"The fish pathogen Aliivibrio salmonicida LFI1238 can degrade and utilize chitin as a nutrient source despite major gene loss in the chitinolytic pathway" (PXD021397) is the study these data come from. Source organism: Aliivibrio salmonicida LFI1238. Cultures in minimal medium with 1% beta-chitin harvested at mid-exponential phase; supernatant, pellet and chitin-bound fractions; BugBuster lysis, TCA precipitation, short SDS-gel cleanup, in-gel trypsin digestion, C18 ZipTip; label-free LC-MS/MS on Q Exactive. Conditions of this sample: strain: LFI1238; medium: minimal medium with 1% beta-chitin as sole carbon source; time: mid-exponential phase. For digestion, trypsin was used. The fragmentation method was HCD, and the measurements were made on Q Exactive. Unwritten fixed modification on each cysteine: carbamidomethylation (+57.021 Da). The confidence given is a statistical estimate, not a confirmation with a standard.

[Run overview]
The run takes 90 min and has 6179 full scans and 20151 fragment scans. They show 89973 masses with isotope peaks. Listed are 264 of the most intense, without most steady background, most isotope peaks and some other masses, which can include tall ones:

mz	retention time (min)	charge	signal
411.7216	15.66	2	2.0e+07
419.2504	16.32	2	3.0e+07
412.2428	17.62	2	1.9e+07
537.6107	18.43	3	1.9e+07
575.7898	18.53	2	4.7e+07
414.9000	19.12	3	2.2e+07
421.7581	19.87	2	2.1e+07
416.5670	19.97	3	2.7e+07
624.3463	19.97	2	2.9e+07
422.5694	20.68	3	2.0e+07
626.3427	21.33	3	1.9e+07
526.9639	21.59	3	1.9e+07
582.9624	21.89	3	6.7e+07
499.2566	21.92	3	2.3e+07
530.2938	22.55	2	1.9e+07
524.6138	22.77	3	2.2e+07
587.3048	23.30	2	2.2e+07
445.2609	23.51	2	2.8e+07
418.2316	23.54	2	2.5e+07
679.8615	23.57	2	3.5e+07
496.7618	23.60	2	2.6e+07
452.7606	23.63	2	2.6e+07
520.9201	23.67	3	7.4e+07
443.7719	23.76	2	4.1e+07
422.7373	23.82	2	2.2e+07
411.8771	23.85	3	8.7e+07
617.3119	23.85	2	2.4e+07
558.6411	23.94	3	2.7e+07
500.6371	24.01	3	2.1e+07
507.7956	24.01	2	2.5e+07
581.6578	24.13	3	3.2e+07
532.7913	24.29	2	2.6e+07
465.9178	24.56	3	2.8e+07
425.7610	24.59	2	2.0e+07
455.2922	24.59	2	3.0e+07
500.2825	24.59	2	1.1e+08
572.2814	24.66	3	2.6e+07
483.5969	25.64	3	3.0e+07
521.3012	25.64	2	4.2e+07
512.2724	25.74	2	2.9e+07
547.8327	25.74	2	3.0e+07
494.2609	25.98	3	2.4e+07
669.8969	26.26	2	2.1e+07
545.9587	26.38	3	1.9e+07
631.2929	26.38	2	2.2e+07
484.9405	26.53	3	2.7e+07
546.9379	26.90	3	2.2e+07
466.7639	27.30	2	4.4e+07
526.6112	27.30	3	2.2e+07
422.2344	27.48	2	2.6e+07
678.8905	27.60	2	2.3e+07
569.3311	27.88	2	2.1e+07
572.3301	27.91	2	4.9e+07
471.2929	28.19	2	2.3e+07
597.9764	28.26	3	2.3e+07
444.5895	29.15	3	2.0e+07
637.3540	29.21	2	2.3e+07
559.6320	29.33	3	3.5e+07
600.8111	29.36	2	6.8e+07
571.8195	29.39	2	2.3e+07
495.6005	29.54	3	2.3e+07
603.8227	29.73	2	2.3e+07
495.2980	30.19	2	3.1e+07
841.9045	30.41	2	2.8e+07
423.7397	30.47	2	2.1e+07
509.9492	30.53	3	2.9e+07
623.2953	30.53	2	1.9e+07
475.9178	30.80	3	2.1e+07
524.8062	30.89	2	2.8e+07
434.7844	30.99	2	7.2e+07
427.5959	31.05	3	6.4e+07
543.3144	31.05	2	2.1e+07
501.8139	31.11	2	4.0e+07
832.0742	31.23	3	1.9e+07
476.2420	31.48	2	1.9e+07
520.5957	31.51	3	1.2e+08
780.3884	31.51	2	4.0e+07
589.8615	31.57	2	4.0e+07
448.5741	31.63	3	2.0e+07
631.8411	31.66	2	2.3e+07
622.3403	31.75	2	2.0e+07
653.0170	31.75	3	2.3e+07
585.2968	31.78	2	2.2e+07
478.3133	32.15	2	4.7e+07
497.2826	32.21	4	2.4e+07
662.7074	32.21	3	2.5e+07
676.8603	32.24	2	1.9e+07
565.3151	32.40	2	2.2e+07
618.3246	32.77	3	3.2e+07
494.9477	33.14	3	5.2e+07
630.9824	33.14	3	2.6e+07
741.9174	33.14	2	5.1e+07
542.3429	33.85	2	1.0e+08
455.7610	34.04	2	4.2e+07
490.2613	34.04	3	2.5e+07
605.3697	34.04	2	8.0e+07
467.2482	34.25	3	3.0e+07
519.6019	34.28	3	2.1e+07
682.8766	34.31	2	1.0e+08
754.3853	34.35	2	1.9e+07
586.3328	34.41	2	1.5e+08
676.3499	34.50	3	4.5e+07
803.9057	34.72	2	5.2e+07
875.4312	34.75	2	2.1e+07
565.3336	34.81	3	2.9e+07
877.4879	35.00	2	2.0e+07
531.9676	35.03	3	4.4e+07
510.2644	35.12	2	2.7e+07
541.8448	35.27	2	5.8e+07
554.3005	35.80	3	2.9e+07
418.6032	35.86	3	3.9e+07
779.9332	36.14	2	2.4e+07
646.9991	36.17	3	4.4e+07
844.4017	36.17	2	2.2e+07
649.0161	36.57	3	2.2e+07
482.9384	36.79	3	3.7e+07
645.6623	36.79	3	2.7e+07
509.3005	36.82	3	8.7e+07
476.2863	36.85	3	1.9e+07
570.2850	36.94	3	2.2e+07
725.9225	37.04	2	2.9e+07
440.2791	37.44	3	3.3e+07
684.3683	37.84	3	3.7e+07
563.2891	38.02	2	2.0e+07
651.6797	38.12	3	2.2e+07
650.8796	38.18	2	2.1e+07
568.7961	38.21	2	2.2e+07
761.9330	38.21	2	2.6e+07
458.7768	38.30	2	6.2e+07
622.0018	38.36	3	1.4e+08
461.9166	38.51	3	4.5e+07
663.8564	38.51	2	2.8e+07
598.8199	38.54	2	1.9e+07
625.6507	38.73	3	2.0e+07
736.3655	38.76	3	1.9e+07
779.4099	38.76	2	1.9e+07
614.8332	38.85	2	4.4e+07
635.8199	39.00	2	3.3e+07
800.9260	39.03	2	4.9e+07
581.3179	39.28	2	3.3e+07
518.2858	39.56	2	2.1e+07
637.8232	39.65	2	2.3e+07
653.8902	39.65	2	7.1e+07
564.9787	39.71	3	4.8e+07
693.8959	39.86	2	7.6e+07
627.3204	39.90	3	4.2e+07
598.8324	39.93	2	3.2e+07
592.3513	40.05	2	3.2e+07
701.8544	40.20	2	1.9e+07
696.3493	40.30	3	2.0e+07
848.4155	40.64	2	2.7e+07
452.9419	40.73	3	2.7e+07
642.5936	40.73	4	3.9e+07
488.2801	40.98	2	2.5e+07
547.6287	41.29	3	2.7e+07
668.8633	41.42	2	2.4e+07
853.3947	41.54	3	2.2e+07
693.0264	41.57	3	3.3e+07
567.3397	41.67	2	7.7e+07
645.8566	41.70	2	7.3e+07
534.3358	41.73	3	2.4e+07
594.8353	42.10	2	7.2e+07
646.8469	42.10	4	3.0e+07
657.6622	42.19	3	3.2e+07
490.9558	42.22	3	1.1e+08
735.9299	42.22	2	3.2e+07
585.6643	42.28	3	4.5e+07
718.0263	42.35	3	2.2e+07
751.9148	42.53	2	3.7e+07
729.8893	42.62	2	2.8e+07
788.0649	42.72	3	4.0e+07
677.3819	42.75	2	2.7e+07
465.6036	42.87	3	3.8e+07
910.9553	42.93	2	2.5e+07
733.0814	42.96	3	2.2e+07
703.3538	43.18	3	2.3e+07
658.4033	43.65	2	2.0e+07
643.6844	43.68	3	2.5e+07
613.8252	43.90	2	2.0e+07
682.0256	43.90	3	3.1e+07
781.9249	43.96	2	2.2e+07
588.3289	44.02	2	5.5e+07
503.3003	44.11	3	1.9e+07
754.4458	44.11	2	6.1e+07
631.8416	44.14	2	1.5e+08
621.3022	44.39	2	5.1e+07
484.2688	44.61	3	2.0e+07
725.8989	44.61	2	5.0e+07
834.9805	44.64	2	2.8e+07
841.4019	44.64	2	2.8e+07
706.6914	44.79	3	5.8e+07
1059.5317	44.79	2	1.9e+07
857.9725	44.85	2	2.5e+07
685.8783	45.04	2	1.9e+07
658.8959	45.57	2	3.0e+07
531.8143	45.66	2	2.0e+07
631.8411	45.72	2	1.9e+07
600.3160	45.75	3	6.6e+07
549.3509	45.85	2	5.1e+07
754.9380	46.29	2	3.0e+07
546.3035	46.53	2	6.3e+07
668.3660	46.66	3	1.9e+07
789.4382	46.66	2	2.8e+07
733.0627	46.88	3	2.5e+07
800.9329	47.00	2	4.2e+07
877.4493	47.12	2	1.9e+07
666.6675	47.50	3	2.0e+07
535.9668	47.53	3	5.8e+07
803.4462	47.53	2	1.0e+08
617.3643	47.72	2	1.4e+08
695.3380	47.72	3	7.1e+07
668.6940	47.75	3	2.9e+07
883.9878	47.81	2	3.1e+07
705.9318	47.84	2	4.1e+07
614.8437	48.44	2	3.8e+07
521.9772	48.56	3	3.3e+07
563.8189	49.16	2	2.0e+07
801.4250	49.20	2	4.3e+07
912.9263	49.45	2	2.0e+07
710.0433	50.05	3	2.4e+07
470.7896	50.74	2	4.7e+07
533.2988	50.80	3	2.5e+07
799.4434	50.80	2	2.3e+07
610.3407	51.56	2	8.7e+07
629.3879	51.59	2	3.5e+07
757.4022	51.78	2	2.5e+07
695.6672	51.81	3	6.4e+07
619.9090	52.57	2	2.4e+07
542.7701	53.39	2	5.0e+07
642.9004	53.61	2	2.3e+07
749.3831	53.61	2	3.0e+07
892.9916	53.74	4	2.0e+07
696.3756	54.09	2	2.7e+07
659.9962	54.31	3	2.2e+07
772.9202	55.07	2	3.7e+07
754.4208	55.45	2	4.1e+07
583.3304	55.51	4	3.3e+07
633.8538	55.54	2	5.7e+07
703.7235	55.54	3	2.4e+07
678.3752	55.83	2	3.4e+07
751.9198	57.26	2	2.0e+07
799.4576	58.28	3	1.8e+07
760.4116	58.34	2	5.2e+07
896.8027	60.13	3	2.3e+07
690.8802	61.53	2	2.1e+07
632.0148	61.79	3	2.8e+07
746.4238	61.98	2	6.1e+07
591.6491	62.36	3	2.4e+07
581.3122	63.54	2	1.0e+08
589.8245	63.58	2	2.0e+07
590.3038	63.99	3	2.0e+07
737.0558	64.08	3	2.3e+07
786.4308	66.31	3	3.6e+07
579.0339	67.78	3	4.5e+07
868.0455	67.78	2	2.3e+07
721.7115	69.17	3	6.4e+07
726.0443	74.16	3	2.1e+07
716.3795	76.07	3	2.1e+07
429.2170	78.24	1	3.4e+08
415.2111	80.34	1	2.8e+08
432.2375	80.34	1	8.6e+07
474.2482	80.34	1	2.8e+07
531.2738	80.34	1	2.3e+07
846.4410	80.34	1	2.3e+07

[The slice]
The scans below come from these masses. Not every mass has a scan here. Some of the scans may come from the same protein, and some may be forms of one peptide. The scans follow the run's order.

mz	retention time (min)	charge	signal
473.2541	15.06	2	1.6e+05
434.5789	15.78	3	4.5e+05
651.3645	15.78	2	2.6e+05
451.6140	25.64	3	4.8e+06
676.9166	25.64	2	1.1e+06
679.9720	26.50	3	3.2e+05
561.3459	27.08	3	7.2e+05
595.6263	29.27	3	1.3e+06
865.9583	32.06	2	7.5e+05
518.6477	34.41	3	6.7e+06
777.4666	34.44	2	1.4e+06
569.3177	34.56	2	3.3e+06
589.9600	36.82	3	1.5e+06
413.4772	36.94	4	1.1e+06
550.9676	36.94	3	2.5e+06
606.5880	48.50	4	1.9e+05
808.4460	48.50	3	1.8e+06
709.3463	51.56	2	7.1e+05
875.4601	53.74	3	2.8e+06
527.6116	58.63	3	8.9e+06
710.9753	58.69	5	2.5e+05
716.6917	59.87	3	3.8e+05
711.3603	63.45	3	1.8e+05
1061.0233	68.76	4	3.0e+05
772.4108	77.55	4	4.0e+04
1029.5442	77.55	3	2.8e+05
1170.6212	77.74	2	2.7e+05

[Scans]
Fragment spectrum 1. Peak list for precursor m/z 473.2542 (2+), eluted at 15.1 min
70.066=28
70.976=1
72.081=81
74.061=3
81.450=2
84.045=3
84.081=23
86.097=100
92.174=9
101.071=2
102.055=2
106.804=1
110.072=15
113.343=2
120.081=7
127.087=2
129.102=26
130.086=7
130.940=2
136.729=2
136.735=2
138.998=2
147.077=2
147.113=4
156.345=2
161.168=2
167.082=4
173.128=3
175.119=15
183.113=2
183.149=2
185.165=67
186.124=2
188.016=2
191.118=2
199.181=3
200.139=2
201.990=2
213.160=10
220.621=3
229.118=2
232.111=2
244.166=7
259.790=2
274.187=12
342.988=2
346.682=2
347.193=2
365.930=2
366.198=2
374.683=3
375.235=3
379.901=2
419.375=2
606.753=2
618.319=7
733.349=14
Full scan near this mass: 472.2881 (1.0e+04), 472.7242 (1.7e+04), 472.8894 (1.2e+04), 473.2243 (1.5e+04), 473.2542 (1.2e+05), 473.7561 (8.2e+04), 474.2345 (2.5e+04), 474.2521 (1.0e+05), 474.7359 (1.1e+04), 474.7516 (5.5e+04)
Call: VIDNESLR, 0.90
From: Nucleotidyl transferase (VSAL_I0167, B6EPC4)
What each peak is: 72.081 immonium V | 84.045 immonium E-18 | 86.097 immonium L/I | 102.055 immonium E | 175.119 y1 | 185.165 a2 | 213.160 b2 | 229.118 ID internal | 375.235 y3 | 618.319 y5 | 733.349 y6

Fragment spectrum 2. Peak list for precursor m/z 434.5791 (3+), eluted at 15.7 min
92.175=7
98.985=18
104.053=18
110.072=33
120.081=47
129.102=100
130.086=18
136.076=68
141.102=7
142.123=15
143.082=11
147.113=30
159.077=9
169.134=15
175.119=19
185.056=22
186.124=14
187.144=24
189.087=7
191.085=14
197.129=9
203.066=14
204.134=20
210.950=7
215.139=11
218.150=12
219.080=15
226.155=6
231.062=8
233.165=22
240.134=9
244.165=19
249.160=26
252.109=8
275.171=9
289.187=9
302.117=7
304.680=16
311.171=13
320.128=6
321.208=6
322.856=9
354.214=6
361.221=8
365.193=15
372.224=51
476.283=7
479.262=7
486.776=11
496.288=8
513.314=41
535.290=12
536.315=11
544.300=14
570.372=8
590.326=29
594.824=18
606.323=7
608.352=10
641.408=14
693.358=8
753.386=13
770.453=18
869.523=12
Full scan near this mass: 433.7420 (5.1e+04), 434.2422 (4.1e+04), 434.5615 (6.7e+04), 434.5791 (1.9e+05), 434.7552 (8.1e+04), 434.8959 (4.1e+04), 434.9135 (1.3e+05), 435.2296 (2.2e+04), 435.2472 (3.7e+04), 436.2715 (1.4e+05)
Call: ITSMVEKPIQR, 0.98
From: Nucleotidyl transferase (VSAL_I0167, B6EPC4)
What each peak is: 104.053 immonium M | 175.119 y1 | 187.144 a2 | 197.129 b2-18 | 215.139 b2 | 302.117 TSM-18 internal | 320.128 TSM internal | 321.208 y5^2 | 496.288 y4-17 | 513.314 y4 | 535.290 y9-18^2 | 544.300 y9^2 | 594.824 y10^2 | 641.408 y5 | 770.453 y6 | 869.523 y7
Another precursor seems to contribute: GKPVNLSAYPAGK/3 at m/z 434.58, with 147.113 y1 | 186.124 b2 | 204.134 y2 | 275.171 y3 | 372.224 y4 | 606.323 y6 | 693.358 y7

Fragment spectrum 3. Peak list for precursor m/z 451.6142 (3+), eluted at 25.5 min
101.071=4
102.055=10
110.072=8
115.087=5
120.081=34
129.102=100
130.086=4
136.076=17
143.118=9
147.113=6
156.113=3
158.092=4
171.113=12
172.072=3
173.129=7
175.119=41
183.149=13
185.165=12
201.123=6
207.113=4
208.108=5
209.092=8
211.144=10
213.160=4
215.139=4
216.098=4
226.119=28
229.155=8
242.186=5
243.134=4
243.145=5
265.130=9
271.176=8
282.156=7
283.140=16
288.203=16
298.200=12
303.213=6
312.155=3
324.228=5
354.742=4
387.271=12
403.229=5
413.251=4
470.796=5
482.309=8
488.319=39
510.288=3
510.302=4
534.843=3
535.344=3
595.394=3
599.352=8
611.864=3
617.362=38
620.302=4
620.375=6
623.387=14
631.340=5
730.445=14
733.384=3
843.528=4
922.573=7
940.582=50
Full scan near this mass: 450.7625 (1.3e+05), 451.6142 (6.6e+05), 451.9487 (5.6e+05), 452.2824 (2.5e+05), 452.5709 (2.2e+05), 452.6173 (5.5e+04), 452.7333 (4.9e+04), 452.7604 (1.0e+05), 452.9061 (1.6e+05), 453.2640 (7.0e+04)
Call: IGNKPILETVIR, 0.99
From: Nucleotidyl transferase (VSAL_I0167, B6EPC4)
What each peak is: 102.055 immonium E | 143.118 a2 | 158.092 y1-17 | 171.113 b2 | 172.072 GN internal | 173.129 TV-28 internal | 175.119 y1 | 183.149 PI-28 internal | 185.165 VI-28 internal | 201.123 TV internal | 211.144 PI internal | 213.160 VI internal | 215.139 LE-28 internal | 243.134 LE internal | 243.145 NK internal | 271.176 y2-17 | 288.203 y2 | 324.228 PIL internal | 387.271 y3 | 413.251 b4 | 470.796 y8^2 | 482.309 a5 | 488.319 y4 | 510.302 b5 | 534.843 y9^2 | 535.344 y9^2 M+1 | 595.394 a6 | 599.352 y5-18 | 611.864 y11-17^2 | 617.362 y5 | 620.375 y11^2 | 623.387 b6 | 730.445 y6 | 843.528 y7 | 922.573 y8-18 | 940.582 y8

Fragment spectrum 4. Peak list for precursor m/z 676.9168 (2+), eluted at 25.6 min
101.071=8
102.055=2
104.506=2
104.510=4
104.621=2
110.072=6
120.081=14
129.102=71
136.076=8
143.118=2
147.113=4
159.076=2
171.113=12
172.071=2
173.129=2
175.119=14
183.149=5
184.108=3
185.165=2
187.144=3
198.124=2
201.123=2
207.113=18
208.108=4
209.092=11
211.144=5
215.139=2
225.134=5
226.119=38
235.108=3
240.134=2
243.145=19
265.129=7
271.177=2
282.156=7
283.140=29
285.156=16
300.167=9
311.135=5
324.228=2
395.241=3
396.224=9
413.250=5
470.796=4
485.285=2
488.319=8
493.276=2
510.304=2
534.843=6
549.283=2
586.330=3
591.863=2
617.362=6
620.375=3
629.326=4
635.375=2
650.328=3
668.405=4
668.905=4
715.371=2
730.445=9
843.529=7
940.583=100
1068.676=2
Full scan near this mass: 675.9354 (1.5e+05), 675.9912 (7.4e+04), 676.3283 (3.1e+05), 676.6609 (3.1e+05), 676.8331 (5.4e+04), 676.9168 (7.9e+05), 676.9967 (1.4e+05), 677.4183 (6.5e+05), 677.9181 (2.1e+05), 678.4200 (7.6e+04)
Same neutral mass as scan 3, in a different charge state and at about the same time. Shared peaks include scan 3's y4, y5, y6, y7, y8, y8^2, y9^2 and y11^2.
Call: IGNKPILETVIR, 0.99
From: Nucleotidyl transferase (VSAL_I0167, B6EPC4)
What each peak is: 102.055 immonium E | 143.118 a2 | 171.113 b2 | 175.119 y1 | 271.177 y2-17 | 285.156 b3 | 300.167 GNK internal | 324.228 PIL internal | 395.241 b4-18 | 396.224 b4-17 | 413.250 b4 | 470.796 y8^2 | 488.319 y4 | 493.276 b5-17 | 510.304 b5 | 534.843 y9^2 | 591.863 y10^2 | 617.362 y5 | 620.375 y11^2 | 668.405 p-17^2 | 668.905 p-17^2 M+1 | 730.445 y6 | 843.529 y7 | 940.583 y8 | 1068.676 y9

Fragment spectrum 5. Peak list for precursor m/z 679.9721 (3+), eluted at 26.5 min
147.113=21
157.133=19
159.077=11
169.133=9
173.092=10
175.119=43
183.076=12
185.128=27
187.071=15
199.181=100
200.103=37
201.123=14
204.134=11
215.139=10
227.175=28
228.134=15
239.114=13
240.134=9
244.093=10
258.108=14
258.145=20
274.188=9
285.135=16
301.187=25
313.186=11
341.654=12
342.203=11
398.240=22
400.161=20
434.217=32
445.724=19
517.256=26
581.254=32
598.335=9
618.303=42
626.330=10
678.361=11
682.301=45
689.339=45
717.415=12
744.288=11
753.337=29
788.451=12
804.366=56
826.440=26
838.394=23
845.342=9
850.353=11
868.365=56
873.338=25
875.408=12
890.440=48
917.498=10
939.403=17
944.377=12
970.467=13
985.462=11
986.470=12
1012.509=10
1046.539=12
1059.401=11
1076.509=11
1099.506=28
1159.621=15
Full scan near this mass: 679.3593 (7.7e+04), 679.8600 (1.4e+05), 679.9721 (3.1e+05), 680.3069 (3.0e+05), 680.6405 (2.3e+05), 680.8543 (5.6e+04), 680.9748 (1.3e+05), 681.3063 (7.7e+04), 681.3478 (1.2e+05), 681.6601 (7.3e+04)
Call: LLDFHTENEADATM(+15.99)CVR, 0.99
From: Nucleotidyl transferase (VSAL_I0167, B6EPC4)
What each peak is: 175.119 y1 | 199.181 a2 | 227.175 b2 | 258.108 ADA internal | 274.188 y2 | 341.654 y5^2 | 342.203 b3 | 400.161 DFH internal | 434.217 y3 | 517.256 y4-64 | 581.254 y4 | 598.335 a5 | 618.303 y5-64 | 626.330 b5 | 682.301 y5 | 689.339 y6-64 | 753.337 y6 | 804.366 y7-64 | 850.353 y7-18 | 868.365 y7 | 875.408 y8-64 | 939.403 y8 | 970.467 b8 | 1099.506 b9

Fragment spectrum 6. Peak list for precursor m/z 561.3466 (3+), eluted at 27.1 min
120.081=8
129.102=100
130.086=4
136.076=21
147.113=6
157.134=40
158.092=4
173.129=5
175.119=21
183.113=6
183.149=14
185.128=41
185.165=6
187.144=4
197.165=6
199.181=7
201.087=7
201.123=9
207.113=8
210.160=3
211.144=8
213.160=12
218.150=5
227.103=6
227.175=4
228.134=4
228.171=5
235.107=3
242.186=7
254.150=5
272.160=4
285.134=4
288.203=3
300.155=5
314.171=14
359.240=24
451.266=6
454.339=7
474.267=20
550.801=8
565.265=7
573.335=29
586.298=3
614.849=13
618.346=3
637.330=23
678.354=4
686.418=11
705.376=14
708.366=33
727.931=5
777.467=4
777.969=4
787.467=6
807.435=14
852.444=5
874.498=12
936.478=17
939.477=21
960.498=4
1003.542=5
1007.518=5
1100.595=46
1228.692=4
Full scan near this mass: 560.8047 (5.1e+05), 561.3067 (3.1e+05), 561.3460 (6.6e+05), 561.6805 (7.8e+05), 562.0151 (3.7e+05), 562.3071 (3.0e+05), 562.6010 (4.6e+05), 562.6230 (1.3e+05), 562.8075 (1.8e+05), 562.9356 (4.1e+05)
Call: KVLIKPESTIVDALR, 0.99
From: Nucleotidyl transferase (VSAL_I0167, B6EPC4)
What each peak is: 158.092 y1-17 | 175.119 y1 | 210.160 b2-18 | 211.144 b2-17 | 228.171 b2 | 288.203 y2 | 300.155 DAL internal | 359.240 y3 | 454.339 b4 | 474.267 y4 | 550.801 y10^2 | 573.335 y5 | 614.849 y11^2 | 686.418 y6 | 727.931 y13^2 | 777.467 y14^2 | 777.969 y14^2 M+1 | 787.467 y7 | 874.498 y8 | 1003.542 y9 | 1100.595 y10 | 1228.692 y11
Another precursor seems to contribute: LAEVAGEYLR/2 at m/z 560.80, with 185.128 b2 | 314.171 b3 | 451.266 y3 | 637.330 y5 | 708.366 y6 | 807.435 y7 | 936.478 y8 | 1007.518 y9

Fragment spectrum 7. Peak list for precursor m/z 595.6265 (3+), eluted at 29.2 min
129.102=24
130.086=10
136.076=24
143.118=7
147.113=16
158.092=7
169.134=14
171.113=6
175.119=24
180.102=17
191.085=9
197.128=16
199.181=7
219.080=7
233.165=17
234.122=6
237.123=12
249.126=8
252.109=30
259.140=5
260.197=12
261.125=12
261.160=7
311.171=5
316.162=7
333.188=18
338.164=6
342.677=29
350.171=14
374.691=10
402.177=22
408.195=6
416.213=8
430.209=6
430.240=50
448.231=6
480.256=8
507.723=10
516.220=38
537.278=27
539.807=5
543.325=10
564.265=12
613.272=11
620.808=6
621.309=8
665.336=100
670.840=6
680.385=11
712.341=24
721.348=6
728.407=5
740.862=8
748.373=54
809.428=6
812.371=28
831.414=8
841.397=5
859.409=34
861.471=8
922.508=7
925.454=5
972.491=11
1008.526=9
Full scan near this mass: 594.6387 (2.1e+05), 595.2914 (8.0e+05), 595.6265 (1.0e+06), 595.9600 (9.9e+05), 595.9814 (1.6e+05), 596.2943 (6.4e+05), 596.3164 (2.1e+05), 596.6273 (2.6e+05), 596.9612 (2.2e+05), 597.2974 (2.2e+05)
Call: TYHNPVFIM(+15.99)AGGFGTR selected as M+1, 0.99
From: Nucleotidyl transferase (VSAL_I0167, B6EPC4)
What each peak is: 136.076 immonium Y | 158.092 y1-17 | 169.134 PV-28 internal | 175.119 y1 | 191.085 M(+15.99)A-28 internal | 197.128 PV internal | 219.080 M(+15.99)A internal | 233.165 FI-28 internal | 237.123 a2 | 252.109 HN internal | 259.140 y2-17 | 261.125 IM(+15.99) internal | 261.160 FI internal | 311.171 NPV internal | 316.162 y3-17 | 333.188 y3 | 402.177 b3 | 408.195 FIM(+15.99) internal | 430.209 b7^2 | 448.231 HNPV internal | 480.256 y4 | 516.220 b4 | 537.278 y5 | 613.272 b5 | 665.336 y7 | 712.341 b6 | 748.373 y8-64 | 812.371 y8 | 831.414 a7 | 841.397 b7-18 | 859.409 b7 | 925.454 y9 | 972.491 b8 | 1008.526 y10-64

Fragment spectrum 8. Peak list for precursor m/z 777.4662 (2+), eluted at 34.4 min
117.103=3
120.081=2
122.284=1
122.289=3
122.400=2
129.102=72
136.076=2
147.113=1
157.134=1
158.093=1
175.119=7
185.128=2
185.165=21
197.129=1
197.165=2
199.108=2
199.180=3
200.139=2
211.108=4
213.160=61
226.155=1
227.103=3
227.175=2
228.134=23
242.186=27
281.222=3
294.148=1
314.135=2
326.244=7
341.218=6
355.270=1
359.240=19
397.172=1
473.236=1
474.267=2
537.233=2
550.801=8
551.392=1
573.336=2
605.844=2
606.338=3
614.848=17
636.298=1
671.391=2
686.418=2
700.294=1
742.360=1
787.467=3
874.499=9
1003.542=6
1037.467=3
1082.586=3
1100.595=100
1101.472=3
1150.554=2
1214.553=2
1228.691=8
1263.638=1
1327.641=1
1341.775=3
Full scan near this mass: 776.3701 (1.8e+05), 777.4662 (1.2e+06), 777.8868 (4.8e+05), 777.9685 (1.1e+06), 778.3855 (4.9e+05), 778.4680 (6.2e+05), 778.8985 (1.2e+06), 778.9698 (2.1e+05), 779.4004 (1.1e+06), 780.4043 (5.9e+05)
Relative to scan 6, this peptide measures about 128.10 Da lighter. Shared peaks include that scan's y6, y7, y8, y9, y10, y10^2, y11 and y11^2. Moved by the same mass: that scan's b4 to 326.244 (b3 here).
Call: VLIKPESTIVDALR, 0.99
From: Nucleotidyl transferase (VSAL_I0167, B6EPC4)
What each peak is: 157.134 AL-28 internal | 158.093 y1-17 | 175.119 y1 | 185.128 AL internal | 185.165 a2 | 199.108 PE-28 internal | 199.180 LI-28 internal | 213.160 b2 | 226.155 KP internal | 227.103 PE internal | 227.175 LI internal | 242.186 IK internal | 314.135 PES internal | 326.244 b3 | 355.270 LIK internal | 359.240 y3 | 474.267 y4 | 550.801 y10^2 | 551.392 b5 | 573.336 y5 | 605.844 y11-18^2 | 606.338 y11-17^2 | 614.848 y11^2 | 671.391 y12^2 | 686.418 y6 | 787.467 y7 | 874.499 y8 | 1003.542 y9 | 1082.586 y10-18 | 1100.595 y10 | 1228.691 y11 | 1341.775 y12
Another precursor seems to contribute: VQIIGGTWYGGEM(+15.99)K/2 at m/z 777.88, with 147.113 y1 | 228.134 b2 | 294.148 y2 | 341.218 b3 | 537.233 y5 | 700.294 y6 | 1101.472 y10 | 1214.553 y11 | 1327.641 y12

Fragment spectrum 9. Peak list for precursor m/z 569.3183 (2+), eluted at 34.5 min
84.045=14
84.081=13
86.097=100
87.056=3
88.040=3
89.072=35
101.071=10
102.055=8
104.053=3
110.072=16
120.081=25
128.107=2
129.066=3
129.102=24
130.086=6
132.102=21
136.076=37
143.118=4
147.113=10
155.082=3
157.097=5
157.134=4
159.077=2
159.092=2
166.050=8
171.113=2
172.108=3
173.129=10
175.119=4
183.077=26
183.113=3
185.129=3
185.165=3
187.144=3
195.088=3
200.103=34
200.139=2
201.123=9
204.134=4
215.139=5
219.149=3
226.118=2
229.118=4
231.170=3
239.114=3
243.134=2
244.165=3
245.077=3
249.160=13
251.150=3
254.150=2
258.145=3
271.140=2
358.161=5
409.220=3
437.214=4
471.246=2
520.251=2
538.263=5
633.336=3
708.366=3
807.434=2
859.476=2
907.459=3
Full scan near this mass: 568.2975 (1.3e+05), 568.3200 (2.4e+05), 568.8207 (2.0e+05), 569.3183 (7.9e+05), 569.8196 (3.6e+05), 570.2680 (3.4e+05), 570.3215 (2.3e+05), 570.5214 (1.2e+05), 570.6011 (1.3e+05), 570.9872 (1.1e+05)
Call: AQADIHTLGVL, 0.90
From: Nucleotidyl transferase (VSAL_I0167, B6EPC4)
What each peak is: 84.045 immonium Q-17 | 86.097 immonium L/I | 88.040 immonium D | 101.071 immonium Q | 110.072 immonium H | 132.102 y1 | 172.108 a2 | 183.077 b2-17 | 200.103 b2 | 231.170 y2 | 271.140 b3 | 409.220 HTLG internal | 437.214 ADIH internal | 907.459 b9

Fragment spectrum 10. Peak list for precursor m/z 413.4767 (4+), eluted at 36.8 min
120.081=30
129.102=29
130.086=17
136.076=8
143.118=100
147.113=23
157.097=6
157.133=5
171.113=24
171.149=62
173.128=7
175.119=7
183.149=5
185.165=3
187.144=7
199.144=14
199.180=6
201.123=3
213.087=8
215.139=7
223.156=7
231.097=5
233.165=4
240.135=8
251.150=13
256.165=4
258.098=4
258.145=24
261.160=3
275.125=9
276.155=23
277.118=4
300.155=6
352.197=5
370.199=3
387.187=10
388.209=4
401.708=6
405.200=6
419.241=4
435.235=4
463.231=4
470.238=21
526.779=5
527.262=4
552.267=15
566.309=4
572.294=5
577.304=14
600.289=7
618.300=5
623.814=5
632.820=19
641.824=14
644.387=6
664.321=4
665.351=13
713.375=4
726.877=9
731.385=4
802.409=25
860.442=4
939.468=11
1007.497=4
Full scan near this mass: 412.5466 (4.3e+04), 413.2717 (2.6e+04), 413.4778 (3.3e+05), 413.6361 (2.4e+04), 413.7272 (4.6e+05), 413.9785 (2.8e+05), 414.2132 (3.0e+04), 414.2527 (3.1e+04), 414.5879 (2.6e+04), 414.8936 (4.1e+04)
Call: VVGLETLHHLFEEK, 0.99
From: Nucleotidyl transferase (VSAL_I0167, B6EPC4)
What each peak is: 120.081 immonium F | 129.102 y1-18 | 130.086 y1-17 | 143.118 GL-28 internal | 147.113 y1 | 157.097 VG internal | 171.113 GL internal | 171.149 a2 | 187.144 TL-28 internal | 199.144 b2 | 213.087 ET-18 internal | 215.139 TL internal | 223.156 LH-28 internal | 231.097 ET internal | 233.165 LF-28 internal | 251.150 LH internal | 256.165 b3 | 258.145 y2-18 | 261.160 LF internal | 275.125 HH internal | 276.155 y2 | 277.118 FE internal | 300.155 GLE internal | 352.197 TLH internal | 387.187 y3-18 | 388.209 LHH internal | 401.708 y6^2 | 405.200 y3 | 470.238 y7^2 | 526.779 y8^2 | 527.262 HLFE internal | 552.267 y4 | 577.304 y9^2 | 632.820 y10-18^2 | 641.824 y10^2 | 665.351 y5 | 726.877 y12^2 | 802.409 y6 | 939.468 y7

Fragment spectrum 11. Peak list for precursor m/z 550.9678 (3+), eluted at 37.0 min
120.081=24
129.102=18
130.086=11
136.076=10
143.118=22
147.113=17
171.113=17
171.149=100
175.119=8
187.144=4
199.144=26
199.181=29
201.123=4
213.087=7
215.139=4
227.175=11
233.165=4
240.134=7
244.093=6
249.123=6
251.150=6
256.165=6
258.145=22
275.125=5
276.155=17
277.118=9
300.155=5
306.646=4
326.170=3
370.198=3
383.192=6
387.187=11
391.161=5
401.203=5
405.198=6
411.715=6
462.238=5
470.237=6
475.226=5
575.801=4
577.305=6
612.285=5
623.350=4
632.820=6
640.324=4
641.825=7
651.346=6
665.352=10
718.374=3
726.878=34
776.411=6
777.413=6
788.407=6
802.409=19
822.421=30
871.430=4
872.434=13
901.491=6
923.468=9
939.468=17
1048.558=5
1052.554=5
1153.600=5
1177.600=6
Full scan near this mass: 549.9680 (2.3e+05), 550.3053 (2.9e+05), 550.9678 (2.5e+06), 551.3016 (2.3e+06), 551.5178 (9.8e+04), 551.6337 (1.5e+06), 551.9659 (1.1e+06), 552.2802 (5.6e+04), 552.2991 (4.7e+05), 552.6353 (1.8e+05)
Same neutral mass as scan 10, at another charge and at about the same time. Recurring here: scan 10's y3, y5, y6, y7, y7^2, y9^2, y10^2 and y12^2.
Call: VVGLETLHHLFEEK, 0.99
From: Nucleotidyl transferase (VSAL_I0167, B6EPC4)
What each peak is: 120.081 immonium F | 129.102 y1-18 | 130.086 y1-17 | 143.118 GL-28 internal | 147.113 y1 | 171.113 GL internal | 171.149 a2 | 187.144 TL-28 internal | 199.144 b2 | 215.139 TL internal | 249.123 FE-28 internal | 251.150 LH internal | 256.165 b3 | 258.145 y2-18 | 275.125 HH internal | 276.155 y2 | 277.118 FE internal | 300.155 GLE internal | 387.187 y3-18 | 401.203 GLET internal | 405.198 y3 | 470.237 y7^2 | 577.305 y9^2 | 632.820 y10-18^2 | 641.825 y10^2 | 665.352 y5 | 726.878 y12^2 | 776.411 y13^2 | 802.409 y6 | 939.468 y7 | 1052.554 y8 | 1153.600 y9
Another precursor seems to contribute: ILFENLTPLHANDR/3 at m/z 551.63, with 175.119 y1 | 227.175 b2 | 475.226 y4 | 612.285 y5 | 822.421 y7 | 923.468 y8

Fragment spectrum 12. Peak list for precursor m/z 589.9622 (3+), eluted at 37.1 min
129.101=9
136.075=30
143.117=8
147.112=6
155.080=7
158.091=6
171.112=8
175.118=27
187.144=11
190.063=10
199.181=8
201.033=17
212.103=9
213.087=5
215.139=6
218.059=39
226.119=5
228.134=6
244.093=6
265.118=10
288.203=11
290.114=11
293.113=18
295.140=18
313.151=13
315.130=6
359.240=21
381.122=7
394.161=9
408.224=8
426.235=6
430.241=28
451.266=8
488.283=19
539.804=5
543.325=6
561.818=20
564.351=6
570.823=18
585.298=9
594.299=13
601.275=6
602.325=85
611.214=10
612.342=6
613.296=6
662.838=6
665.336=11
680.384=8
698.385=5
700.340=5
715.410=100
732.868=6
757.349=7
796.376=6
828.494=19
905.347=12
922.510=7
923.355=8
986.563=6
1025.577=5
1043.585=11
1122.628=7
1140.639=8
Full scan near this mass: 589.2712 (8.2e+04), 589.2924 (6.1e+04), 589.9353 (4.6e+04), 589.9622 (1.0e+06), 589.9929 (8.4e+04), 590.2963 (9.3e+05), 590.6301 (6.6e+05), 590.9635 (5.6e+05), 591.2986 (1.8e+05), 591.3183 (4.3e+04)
Call: TYHNPVFIMAGGFGTR, 0.90
From: Nucleotidyl transferase (VSAL_I0167, B6EPC4)
What each peak is: 136.075 immonium Y | 158.091 y1-17 | 175.118 y1 | 265.118 b2 | 594.299 y6 | 665.336 y7 | 796.376 y8

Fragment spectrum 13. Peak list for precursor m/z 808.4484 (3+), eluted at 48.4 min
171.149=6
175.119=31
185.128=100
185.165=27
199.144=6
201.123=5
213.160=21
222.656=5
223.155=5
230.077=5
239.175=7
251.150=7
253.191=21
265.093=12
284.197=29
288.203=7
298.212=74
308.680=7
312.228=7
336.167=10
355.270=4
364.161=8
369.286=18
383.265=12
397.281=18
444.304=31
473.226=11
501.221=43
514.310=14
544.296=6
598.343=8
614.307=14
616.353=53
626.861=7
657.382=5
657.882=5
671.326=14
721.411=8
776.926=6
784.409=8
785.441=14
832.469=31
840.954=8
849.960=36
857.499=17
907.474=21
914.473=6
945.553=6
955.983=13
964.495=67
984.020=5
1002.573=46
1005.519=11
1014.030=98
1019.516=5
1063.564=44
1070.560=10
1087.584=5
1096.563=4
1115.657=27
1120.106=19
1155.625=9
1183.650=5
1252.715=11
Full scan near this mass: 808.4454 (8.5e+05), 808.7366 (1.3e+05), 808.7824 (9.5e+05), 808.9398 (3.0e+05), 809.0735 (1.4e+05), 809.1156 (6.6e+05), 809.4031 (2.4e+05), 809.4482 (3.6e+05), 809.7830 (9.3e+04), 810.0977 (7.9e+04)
Call: IALVVNDEQQLLGVVTDGDIRR, 0.99
From: Nucleotidyl transferase (VSAL_I0167, B6EPC4)
What each peak is: 171.149 VV-28 internal | 175.119 y1 | 185.128 b2 | 185.165 LV-28 internal | 199.144 VV internal | 201.123 VT internal | 213.160 LV internal | 222.656 y3^2 | 230.077 ND internal | 284.197 ALV internal | 298.212 b3 | 308.680 y5^2 | 312.228 LVV internal | 369.286 a4 | 383.265 ALVV internal | 397.281 b4 | 444.304 y3 | 544.296 y10^2 | 598.343 y5-18 | 616.353 y5 | 657.382 y12^2 | 657.882 y12^2 M+1 | 721.411 y13^2 | 776.926 y14-17^2 | 785.441 y14^2 | 840.954 y15-18^2 | 849.960 y15^2 | 907.474 y16^2 | 914.473 y8-17 | 955.983 y17-17^2 | 964.495 y17^2 | 1005.519 y18-17^2 | 1014.030 y18^2 | 1063.564 y19^2 | 1070.560 y10-17 | 1087.584 y10 | 1120.106 y20^2 | 1155.625 y21^2 | 1183.650 y11-17

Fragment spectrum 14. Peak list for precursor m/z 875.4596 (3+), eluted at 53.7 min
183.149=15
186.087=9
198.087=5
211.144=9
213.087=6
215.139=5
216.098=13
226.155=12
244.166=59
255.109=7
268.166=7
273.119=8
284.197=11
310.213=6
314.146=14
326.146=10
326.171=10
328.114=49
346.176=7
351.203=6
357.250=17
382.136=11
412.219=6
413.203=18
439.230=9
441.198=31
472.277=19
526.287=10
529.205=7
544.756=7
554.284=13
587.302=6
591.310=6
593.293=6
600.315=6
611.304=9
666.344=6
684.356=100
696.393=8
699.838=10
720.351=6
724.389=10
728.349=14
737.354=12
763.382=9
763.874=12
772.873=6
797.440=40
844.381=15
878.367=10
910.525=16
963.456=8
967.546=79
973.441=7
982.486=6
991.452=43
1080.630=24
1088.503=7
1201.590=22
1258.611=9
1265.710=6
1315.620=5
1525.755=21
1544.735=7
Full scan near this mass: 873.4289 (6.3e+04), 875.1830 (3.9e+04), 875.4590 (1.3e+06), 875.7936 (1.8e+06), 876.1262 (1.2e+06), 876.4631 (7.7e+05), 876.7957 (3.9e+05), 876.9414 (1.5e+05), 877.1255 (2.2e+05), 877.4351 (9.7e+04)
Call: ISYVHEDFPLGTGGALGLLPDDLPK, 0.99
From: Nucleotidyl transferase (VSAL_I0167, B6EPC4)
What each peak is: 183.149 PL-28 internal | 186.087 GGA internal | 198.087 GTG-18 internal | 211.144 PL internal | 213.087 PD internal | 216.098 GTG internal | 226.155 y2-18 | 244.166 y2 | 268.166 PLG internal | 273.119 GTGG internal | 284.197 LGL internal | 326.171 LPD internal | 328.114 PDD internal | 346.176 b3-18 | 357.250 y3 | 382.136 HED internal | 441.198 LPDD internal | 472.277 y4 | 529.205 HEDF internal | 544.756 b9^2 | 587.302 y5 | 600.315 b5 | 666.344 y6-18 | 684.356 y6 | 699.838 b13-18^2 | 728.349 b14-18^2 | 737.354 b14^2 | 763.874 b15-18^2 | 772.873 b15^2 | 797.440 y7 | 844.381 b7 | 910.525 y8 | 963.456 a8 | 967.546 y9 | 973.441 b8-18 | 991.452 b8 | 1080.630 y10 | 1088.503 b9 | 1201.590 b10 | 1258.611 b11 | 1265.710 y13 | 1544.735 b15

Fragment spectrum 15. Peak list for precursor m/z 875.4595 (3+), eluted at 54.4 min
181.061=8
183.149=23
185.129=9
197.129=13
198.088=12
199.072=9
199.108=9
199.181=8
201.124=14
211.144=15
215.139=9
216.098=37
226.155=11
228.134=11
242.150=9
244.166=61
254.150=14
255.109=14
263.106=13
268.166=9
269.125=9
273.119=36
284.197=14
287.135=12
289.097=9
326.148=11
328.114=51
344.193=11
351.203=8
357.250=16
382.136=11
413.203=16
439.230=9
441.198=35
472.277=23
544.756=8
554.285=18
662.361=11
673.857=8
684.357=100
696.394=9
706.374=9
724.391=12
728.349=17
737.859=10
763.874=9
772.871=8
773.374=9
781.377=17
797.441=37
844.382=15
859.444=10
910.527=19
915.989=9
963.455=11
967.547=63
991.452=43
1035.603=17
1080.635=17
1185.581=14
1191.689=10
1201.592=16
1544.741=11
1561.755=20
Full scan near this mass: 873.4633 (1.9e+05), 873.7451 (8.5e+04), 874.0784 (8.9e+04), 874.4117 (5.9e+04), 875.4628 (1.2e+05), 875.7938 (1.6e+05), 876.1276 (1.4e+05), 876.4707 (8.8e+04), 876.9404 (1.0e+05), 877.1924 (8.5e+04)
The same precursor as scan 14. Recurring here: that scan's y2, y3, y4, y6, y7, y8, y9 and y10.
Call: ISYVHEDFPLGTGGALGLLPDDLPK, 0.99
From: Nucleotidyl transferase (VSAL_I0167, B6EPC4)
What each peak is: 183.149 PL-28 internal | 185.129 AL internal | 198.088 GTG-18 internal | 201.124 b2 | 211.144 PL internal | 216.098 GTG internal | 226.155 y2-18 | 242.150 GAL internal | 244.166 y2 | 268.166 PLG internal | 273.119 GTGG internal | 284.197 LGL internal | 287.135 TGGA internal | 328.114 PDD internal | 357.250 y3 | 382.136 HED internal | 441.198 LPDD internal | 472.277 y4 | 544.756 b9^2 | 684.357 y6 | 728.349 b14-18^2 | 763.874 b15-18^2 | 772.871 b15^2 | 773.374 b15^2 M+1 | 797.441 y7 | 844.382 b7 | 910.527 y8 | 963.455 a8 | 967.547 y9 | 991.452 b8 | 1080.635 y10 | 1201.592 b10 | 1544.741 b15

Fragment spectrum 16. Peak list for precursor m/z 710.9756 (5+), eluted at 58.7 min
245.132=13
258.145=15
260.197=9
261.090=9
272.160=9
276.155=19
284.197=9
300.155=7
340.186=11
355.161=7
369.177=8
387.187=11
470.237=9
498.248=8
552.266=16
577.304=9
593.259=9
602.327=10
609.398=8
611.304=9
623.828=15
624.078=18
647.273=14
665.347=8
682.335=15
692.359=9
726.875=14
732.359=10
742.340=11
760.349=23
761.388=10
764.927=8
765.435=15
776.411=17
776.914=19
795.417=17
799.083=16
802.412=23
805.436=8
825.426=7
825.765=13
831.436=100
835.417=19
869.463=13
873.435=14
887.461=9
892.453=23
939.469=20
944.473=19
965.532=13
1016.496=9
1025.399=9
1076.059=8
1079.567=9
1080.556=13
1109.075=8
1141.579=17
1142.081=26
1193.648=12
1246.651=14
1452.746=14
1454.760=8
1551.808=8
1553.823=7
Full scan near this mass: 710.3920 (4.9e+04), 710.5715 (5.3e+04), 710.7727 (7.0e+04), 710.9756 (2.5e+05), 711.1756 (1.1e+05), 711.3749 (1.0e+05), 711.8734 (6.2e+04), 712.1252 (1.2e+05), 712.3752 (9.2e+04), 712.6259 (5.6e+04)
Call: LMESEGILAIPLMEENKVVGLETLHHLFEEK selected as M+2, 0.99
From: Nucleotidyl transferase (VSAL_I0167, B6EPC4)
What each peak is: 245.132 b2 | 258.145 y2-18 | 261.090 ME internal | 276.155 y2 | 284.197 GIL internal | 300.155 EGI internal | 387.187 y3-18 | 470.237 y7^2 | 552.266 y4 | 577.304 y9^2 | 647.273 b6 | 665.347 y5 | 726.875 y12^2 | 732.359 a7 | 742.340 b7-18 | 760.349 b7 | 761.388 y19^3 | 776.411 y13^2 | 776.914 y13^2 M+1 | 799.083 y20^3 | 802.412 y6 | 831.436 y21^3 | 873.435 b8 | 939.469 y7 | 944.473 b9 | 1076.059 y18^2 | 1141.579 y19^2 | 1142.081 y19^2 M+1 | 1246.651 y21^2 | 1452.746 y12 | 1551.808 y13

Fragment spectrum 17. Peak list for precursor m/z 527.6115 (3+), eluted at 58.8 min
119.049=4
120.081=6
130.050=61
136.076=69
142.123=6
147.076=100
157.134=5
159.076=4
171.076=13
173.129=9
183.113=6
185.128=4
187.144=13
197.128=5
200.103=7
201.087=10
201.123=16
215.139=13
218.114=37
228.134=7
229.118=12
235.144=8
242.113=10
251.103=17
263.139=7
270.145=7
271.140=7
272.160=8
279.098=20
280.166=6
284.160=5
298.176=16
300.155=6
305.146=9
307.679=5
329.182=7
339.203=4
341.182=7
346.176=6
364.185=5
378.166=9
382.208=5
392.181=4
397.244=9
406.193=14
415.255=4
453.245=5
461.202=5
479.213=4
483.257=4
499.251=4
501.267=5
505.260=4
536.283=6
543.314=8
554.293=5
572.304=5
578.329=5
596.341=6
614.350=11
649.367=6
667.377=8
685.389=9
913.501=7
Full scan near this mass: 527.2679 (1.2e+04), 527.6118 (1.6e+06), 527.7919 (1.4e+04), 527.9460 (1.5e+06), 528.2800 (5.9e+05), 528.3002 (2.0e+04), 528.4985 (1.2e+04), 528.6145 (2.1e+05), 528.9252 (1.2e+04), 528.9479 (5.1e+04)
Call: not identified

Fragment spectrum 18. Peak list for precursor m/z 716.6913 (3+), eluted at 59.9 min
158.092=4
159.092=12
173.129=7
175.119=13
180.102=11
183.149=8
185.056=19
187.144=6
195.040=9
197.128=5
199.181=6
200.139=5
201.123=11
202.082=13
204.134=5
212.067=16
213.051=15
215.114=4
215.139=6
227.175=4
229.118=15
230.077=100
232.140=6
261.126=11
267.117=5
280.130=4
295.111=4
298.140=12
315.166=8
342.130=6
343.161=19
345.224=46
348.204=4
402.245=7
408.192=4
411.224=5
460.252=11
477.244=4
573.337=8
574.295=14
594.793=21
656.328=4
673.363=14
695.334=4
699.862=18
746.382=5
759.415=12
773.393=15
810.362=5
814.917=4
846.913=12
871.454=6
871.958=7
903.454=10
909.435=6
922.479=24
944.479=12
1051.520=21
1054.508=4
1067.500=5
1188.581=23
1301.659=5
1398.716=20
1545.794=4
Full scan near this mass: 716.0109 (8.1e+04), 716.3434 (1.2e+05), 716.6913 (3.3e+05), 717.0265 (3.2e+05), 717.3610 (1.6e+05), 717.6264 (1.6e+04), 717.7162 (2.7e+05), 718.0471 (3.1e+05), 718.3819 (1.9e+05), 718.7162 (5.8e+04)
Call: DNILM(+15.99)FPIHEYWLDIGR, 0.99
From: Nucleotidyl transferase (VSAL_I0167, B6EPC4)
What each peak is: 158.092 y1-17 | 159.092 immonium W | 175.119 y1 | 199.181 IL-28 internal | 201.123 LD-28 internal | 202.082 a2 | 212.067 b2-18 | 213.051 b2-17 | 215.114 y2-17 | 227.175 IL internal | 229.118 LD internal | 230.077 b2 | 232.140 y2 | 261.126 LM(+15.99) internal | 267.117 M(+15.99)F-28 internal | 295.111 M(+15.99)F internal | 315.166 a3 | 343.161 b3 | 345.224 y3 | 348.204 PIH internal | 408.192 LM(+15.99)F internal | 460.252 y4 | 477.244 PIHE internal | 573.337 y5 | 594.793 y9^2 | 695.334 b11^2 | 699.862 y11^2 | 759.415 y6 | 773.393 y12^2 | 814.917 y13-64^2 | 846.913 y13^2 | 871.454 y14-64^2 | 871.958 y14-64^2 M+1 | 903.454 y14^2 | 922.479 y7 | 1051.520 y8 | 1188.581 y9 | 1301.659 y10 | 1398.716 y11 | 1545.794 y12

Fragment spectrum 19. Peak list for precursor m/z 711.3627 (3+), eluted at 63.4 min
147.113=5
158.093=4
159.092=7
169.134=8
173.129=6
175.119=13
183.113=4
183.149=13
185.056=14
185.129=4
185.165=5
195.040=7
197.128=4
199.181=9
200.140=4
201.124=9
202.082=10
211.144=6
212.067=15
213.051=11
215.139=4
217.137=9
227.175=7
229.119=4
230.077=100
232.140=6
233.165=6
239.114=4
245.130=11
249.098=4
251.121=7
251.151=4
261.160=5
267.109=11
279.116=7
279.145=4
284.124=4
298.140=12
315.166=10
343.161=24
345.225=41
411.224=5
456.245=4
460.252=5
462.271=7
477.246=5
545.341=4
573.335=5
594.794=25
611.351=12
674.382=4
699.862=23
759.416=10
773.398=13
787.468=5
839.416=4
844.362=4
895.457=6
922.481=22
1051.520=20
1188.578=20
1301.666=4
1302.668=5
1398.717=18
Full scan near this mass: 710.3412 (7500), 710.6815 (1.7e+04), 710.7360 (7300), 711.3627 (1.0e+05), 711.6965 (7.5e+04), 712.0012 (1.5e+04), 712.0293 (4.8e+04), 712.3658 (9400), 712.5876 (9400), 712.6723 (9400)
Compared with scan 18, the neutral mass is about 15.99 Da lighter. Recurring here: scan 18's y7, y8, y9, y9^2, y10, y11, y11^2 and y12^2. Moved by the same mass, divided by the ion's charge: scan 18's y14^2 to 895.457.
Call: DNILMFPIHEYWLDIGR, 0.99
From: Nucleotidyl transferase (VSAL_I0167, B6EPC4)
What each peak is: 158.093 y1-17 | 159.092 immonium W | 175.119 y1 | 183.149 PI-28 internal | 199.181 IL-28 internal | 201.124 LD-28 internal | 202.082 a2 | 211.144 PI internal | 212.067 b2-18 | 213.051 b2-17 | 217.137 LM-28 internal | 227.175 IL internal | 229.119 LD internal | 230.077 b2 | 232.140 y2 | 239.114 HE-28 internal | 245.130 LM internal | 249.098 HE-18 internal | 251.121 MF-28 internal | 251.151 IH internal | 267.109 HE internal | 279.116 MF internal | 315.166 a3 | 343.161 b3 | 345.225 y3 | 456.245 b4 | 460.252 y4 | 477.246 PIHE internal | 573.335 y5 | 594.794 y9^2 | 699.862 y11^2 | 759.416 y6 | 773.398 y12^2 | 895.457 y14^2 | 922.481 y7 | 1051.520 y8 | 1188.578 y9 | 1301.666 y10 | 1302.668 y10 M+1 | 1398.717 y11

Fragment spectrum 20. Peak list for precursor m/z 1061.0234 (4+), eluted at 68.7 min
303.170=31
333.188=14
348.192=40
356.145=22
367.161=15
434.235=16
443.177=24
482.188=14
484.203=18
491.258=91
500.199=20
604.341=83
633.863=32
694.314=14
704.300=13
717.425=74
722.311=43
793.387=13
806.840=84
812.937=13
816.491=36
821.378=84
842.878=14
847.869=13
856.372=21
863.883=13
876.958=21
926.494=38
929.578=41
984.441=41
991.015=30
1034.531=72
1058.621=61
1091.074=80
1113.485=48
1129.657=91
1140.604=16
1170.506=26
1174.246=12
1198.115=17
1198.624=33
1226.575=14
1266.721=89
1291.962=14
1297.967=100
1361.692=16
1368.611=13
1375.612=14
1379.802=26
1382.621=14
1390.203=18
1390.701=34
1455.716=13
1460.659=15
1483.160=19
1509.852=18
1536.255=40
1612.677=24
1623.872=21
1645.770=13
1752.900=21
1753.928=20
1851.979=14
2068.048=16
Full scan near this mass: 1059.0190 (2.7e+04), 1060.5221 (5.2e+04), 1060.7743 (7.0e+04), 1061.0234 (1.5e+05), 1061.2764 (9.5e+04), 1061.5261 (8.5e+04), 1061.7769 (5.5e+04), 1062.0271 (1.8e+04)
Call: unassigned

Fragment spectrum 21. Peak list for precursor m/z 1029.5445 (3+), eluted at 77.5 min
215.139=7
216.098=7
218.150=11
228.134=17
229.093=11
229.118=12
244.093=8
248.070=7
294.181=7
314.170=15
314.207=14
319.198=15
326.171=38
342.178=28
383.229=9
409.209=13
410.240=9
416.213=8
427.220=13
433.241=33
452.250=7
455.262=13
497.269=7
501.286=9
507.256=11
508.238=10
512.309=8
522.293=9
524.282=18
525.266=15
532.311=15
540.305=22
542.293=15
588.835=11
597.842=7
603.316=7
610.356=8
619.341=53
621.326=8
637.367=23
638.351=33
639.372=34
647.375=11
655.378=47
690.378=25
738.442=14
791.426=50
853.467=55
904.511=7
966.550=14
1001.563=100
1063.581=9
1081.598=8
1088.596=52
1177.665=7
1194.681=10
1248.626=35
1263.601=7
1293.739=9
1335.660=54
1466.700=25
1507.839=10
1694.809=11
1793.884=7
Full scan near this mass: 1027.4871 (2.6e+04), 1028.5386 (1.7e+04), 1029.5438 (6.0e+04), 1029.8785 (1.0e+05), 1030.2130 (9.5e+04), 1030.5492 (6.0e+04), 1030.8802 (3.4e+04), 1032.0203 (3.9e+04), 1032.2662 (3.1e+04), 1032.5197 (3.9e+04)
Call: SILNNLPLDTLVVDIMSCSPITASVNTAK, 0.99
From: Nucleotidyl transferase (VSAL_I0167, B6EPC4)
What each peak is: 215.139 TL internal | 216.098 NT internal | 218.150 y2 | 228.134 LN internal | 229.093 NN internal | 229.118 LD internal | 248.070 SC internal | 314.170 VVD internal | 314.207 b3 | 319.198 y3 | 326.171 PLD internal | 342.178 LNN internal | 383.229 PITA internal | 410.240 b4-18 | 416.213 y4-17 | 427.220 PLDT internal | 433.241 y4 | 455.262 ILNN internal | 501.286 y10^2 | 524.282 b5-18 | 525.266 b5-17 | 532.311 y5 | 540.305 PLDTL internal | 542.293 b5 | 619.341 y6 | 637.367 b6-18 | 638.351 b6-17 | 639.372 PLDTLV internal | 655.378 b6 | 690.378 y7 | 791.426 y8 | 904.511 y9 | 1001.563 y10 | 1063.581 b10-18 | 1081.598 b10 | 1088.596 y11 | 1194.681 b11 | 1248.626 y12 | 1293.739 b12 | 1335.660 y13 | 1466.700 y14 | 1507.839 b14 | 1694.809 y16 | 1793.884 y17

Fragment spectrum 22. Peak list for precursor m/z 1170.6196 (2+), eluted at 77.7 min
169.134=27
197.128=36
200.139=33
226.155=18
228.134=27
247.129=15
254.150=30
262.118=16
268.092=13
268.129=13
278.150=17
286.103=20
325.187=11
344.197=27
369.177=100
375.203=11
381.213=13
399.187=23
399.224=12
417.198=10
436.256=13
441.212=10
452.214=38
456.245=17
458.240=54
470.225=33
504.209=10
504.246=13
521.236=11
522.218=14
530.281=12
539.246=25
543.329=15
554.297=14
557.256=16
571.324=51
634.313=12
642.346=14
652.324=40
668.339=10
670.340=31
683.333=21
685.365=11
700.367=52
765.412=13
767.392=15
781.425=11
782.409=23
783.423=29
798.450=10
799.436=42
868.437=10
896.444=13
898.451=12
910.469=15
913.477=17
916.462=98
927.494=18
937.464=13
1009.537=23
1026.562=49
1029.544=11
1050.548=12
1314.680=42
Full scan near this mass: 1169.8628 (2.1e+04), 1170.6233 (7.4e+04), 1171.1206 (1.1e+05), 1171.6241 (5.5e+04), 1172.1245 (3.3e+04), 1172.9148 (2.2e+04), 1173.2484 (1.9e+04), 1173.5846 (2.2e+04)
Call: unknown

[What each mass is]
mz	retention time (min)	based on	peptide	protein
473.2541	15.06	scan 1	VIDNESLR	Nucleotidyl transferase (B6EPC4)
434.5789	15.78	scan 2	ITSMVEKPIQR	Nucleotidyl transferase (B6EPC4)
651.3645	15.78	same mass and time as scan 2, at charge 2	ITSMVEKPIQR	Nucleotidyl transferase (B6EPC4)
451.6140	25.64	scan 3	IGNKPILETVIR	Nucleotidyl transferase (B6EPC4)
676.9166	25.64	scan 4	IGNKPILETVIR	Nucleotidyl transferase (B6EPC4)
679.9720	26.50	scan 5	LLDFHTENEADATM(+15.99)CVR	Nucleotidyl transferase (B6EPC4)
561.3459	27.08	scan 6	KVLIKPESTIVDALR	Nucleotidyl transferase (B6EPC4)
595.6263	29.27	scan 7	TYHNPVFIM(+15.99)AGGFGTR selected as M+1	Nucleotidyl transferase (B6EPC4)
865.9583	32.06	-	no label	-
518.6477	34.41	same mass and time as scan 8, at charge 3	VLIKPESTIVDALR	Nucleotidyl transferase (B6EPC4)
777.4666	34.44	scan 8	VLIKPESTIVDALR	Nucleotidyl transferase (B6EPC4)
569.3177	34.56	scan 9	AQADIHTLGVL	Nucleotidyl transferase (B6EPC4)
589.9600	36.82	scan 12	TYHNPVFIMAGGFGTR	Nucleotidyl transferase (B6EPC4)
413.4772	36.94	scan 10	VVGLETLHHLFEEK	Nucleotidyl transferase (B6EPC4)
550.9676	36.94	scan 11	VVGLETLHHLFEEK	Nucleotidyl transferase (B6EPC4)
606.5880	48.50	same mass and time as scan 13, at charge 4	IALVVNDEQQLLGVVTDGDIRR	Nucleotidyl transferase (B6EPC4)
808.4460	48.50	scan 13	IALVVNDEQQLLGVVTDGDIRR	Nucleotidyl transferase (B6EPC4)
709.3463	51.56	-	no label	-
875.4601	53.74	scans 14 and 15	ISYVHEDFPLGTGGALGLLPDDLPK	Nucleotidyl transferase (B6EPC4)
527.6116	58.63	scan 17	no label	-
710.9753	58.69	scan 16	LMESEGILAIPLMEENKVVGLETLHHLFEEK selected as M+2	Nucleotidyl transferase (B6EPC4)
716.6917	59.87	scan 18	DNILM(+15.99)FPIHEYWLDIGR	Nucleotidyl transferase (B6EPC4)
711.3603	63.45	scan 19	DNILMFPIHEYWLDIGR	Nucleotidyl transferase (B6EPC4)
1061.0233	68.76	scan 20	no label	-
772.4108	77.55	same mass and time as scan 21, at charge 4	SILNNLPLDTLVVDIMSCSPITASVNTAK	Nucleotidyl transferase (B6EPC4)
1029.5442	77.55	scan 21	SILNNLPLDTLVVDIMSCSPITASVNTAK	Nucleotidyl transferase (B6EPC4)
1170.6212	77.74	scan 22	no label	-

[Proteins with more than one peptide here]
- Scans 1, 2, 3, 4, 5, 6, 7, 8, 9, 10, 11, 12, 13, 14, 15, 16, 18, 19 and 21: 14 peptides of Nucleotidyl transferase (VSAL_I0167, B6EPC4). These scans cover residues 7-80, 86-132, 147-158, 193-217, 237-253, 271-281, 319-335 and 342-352 of its 352 residues.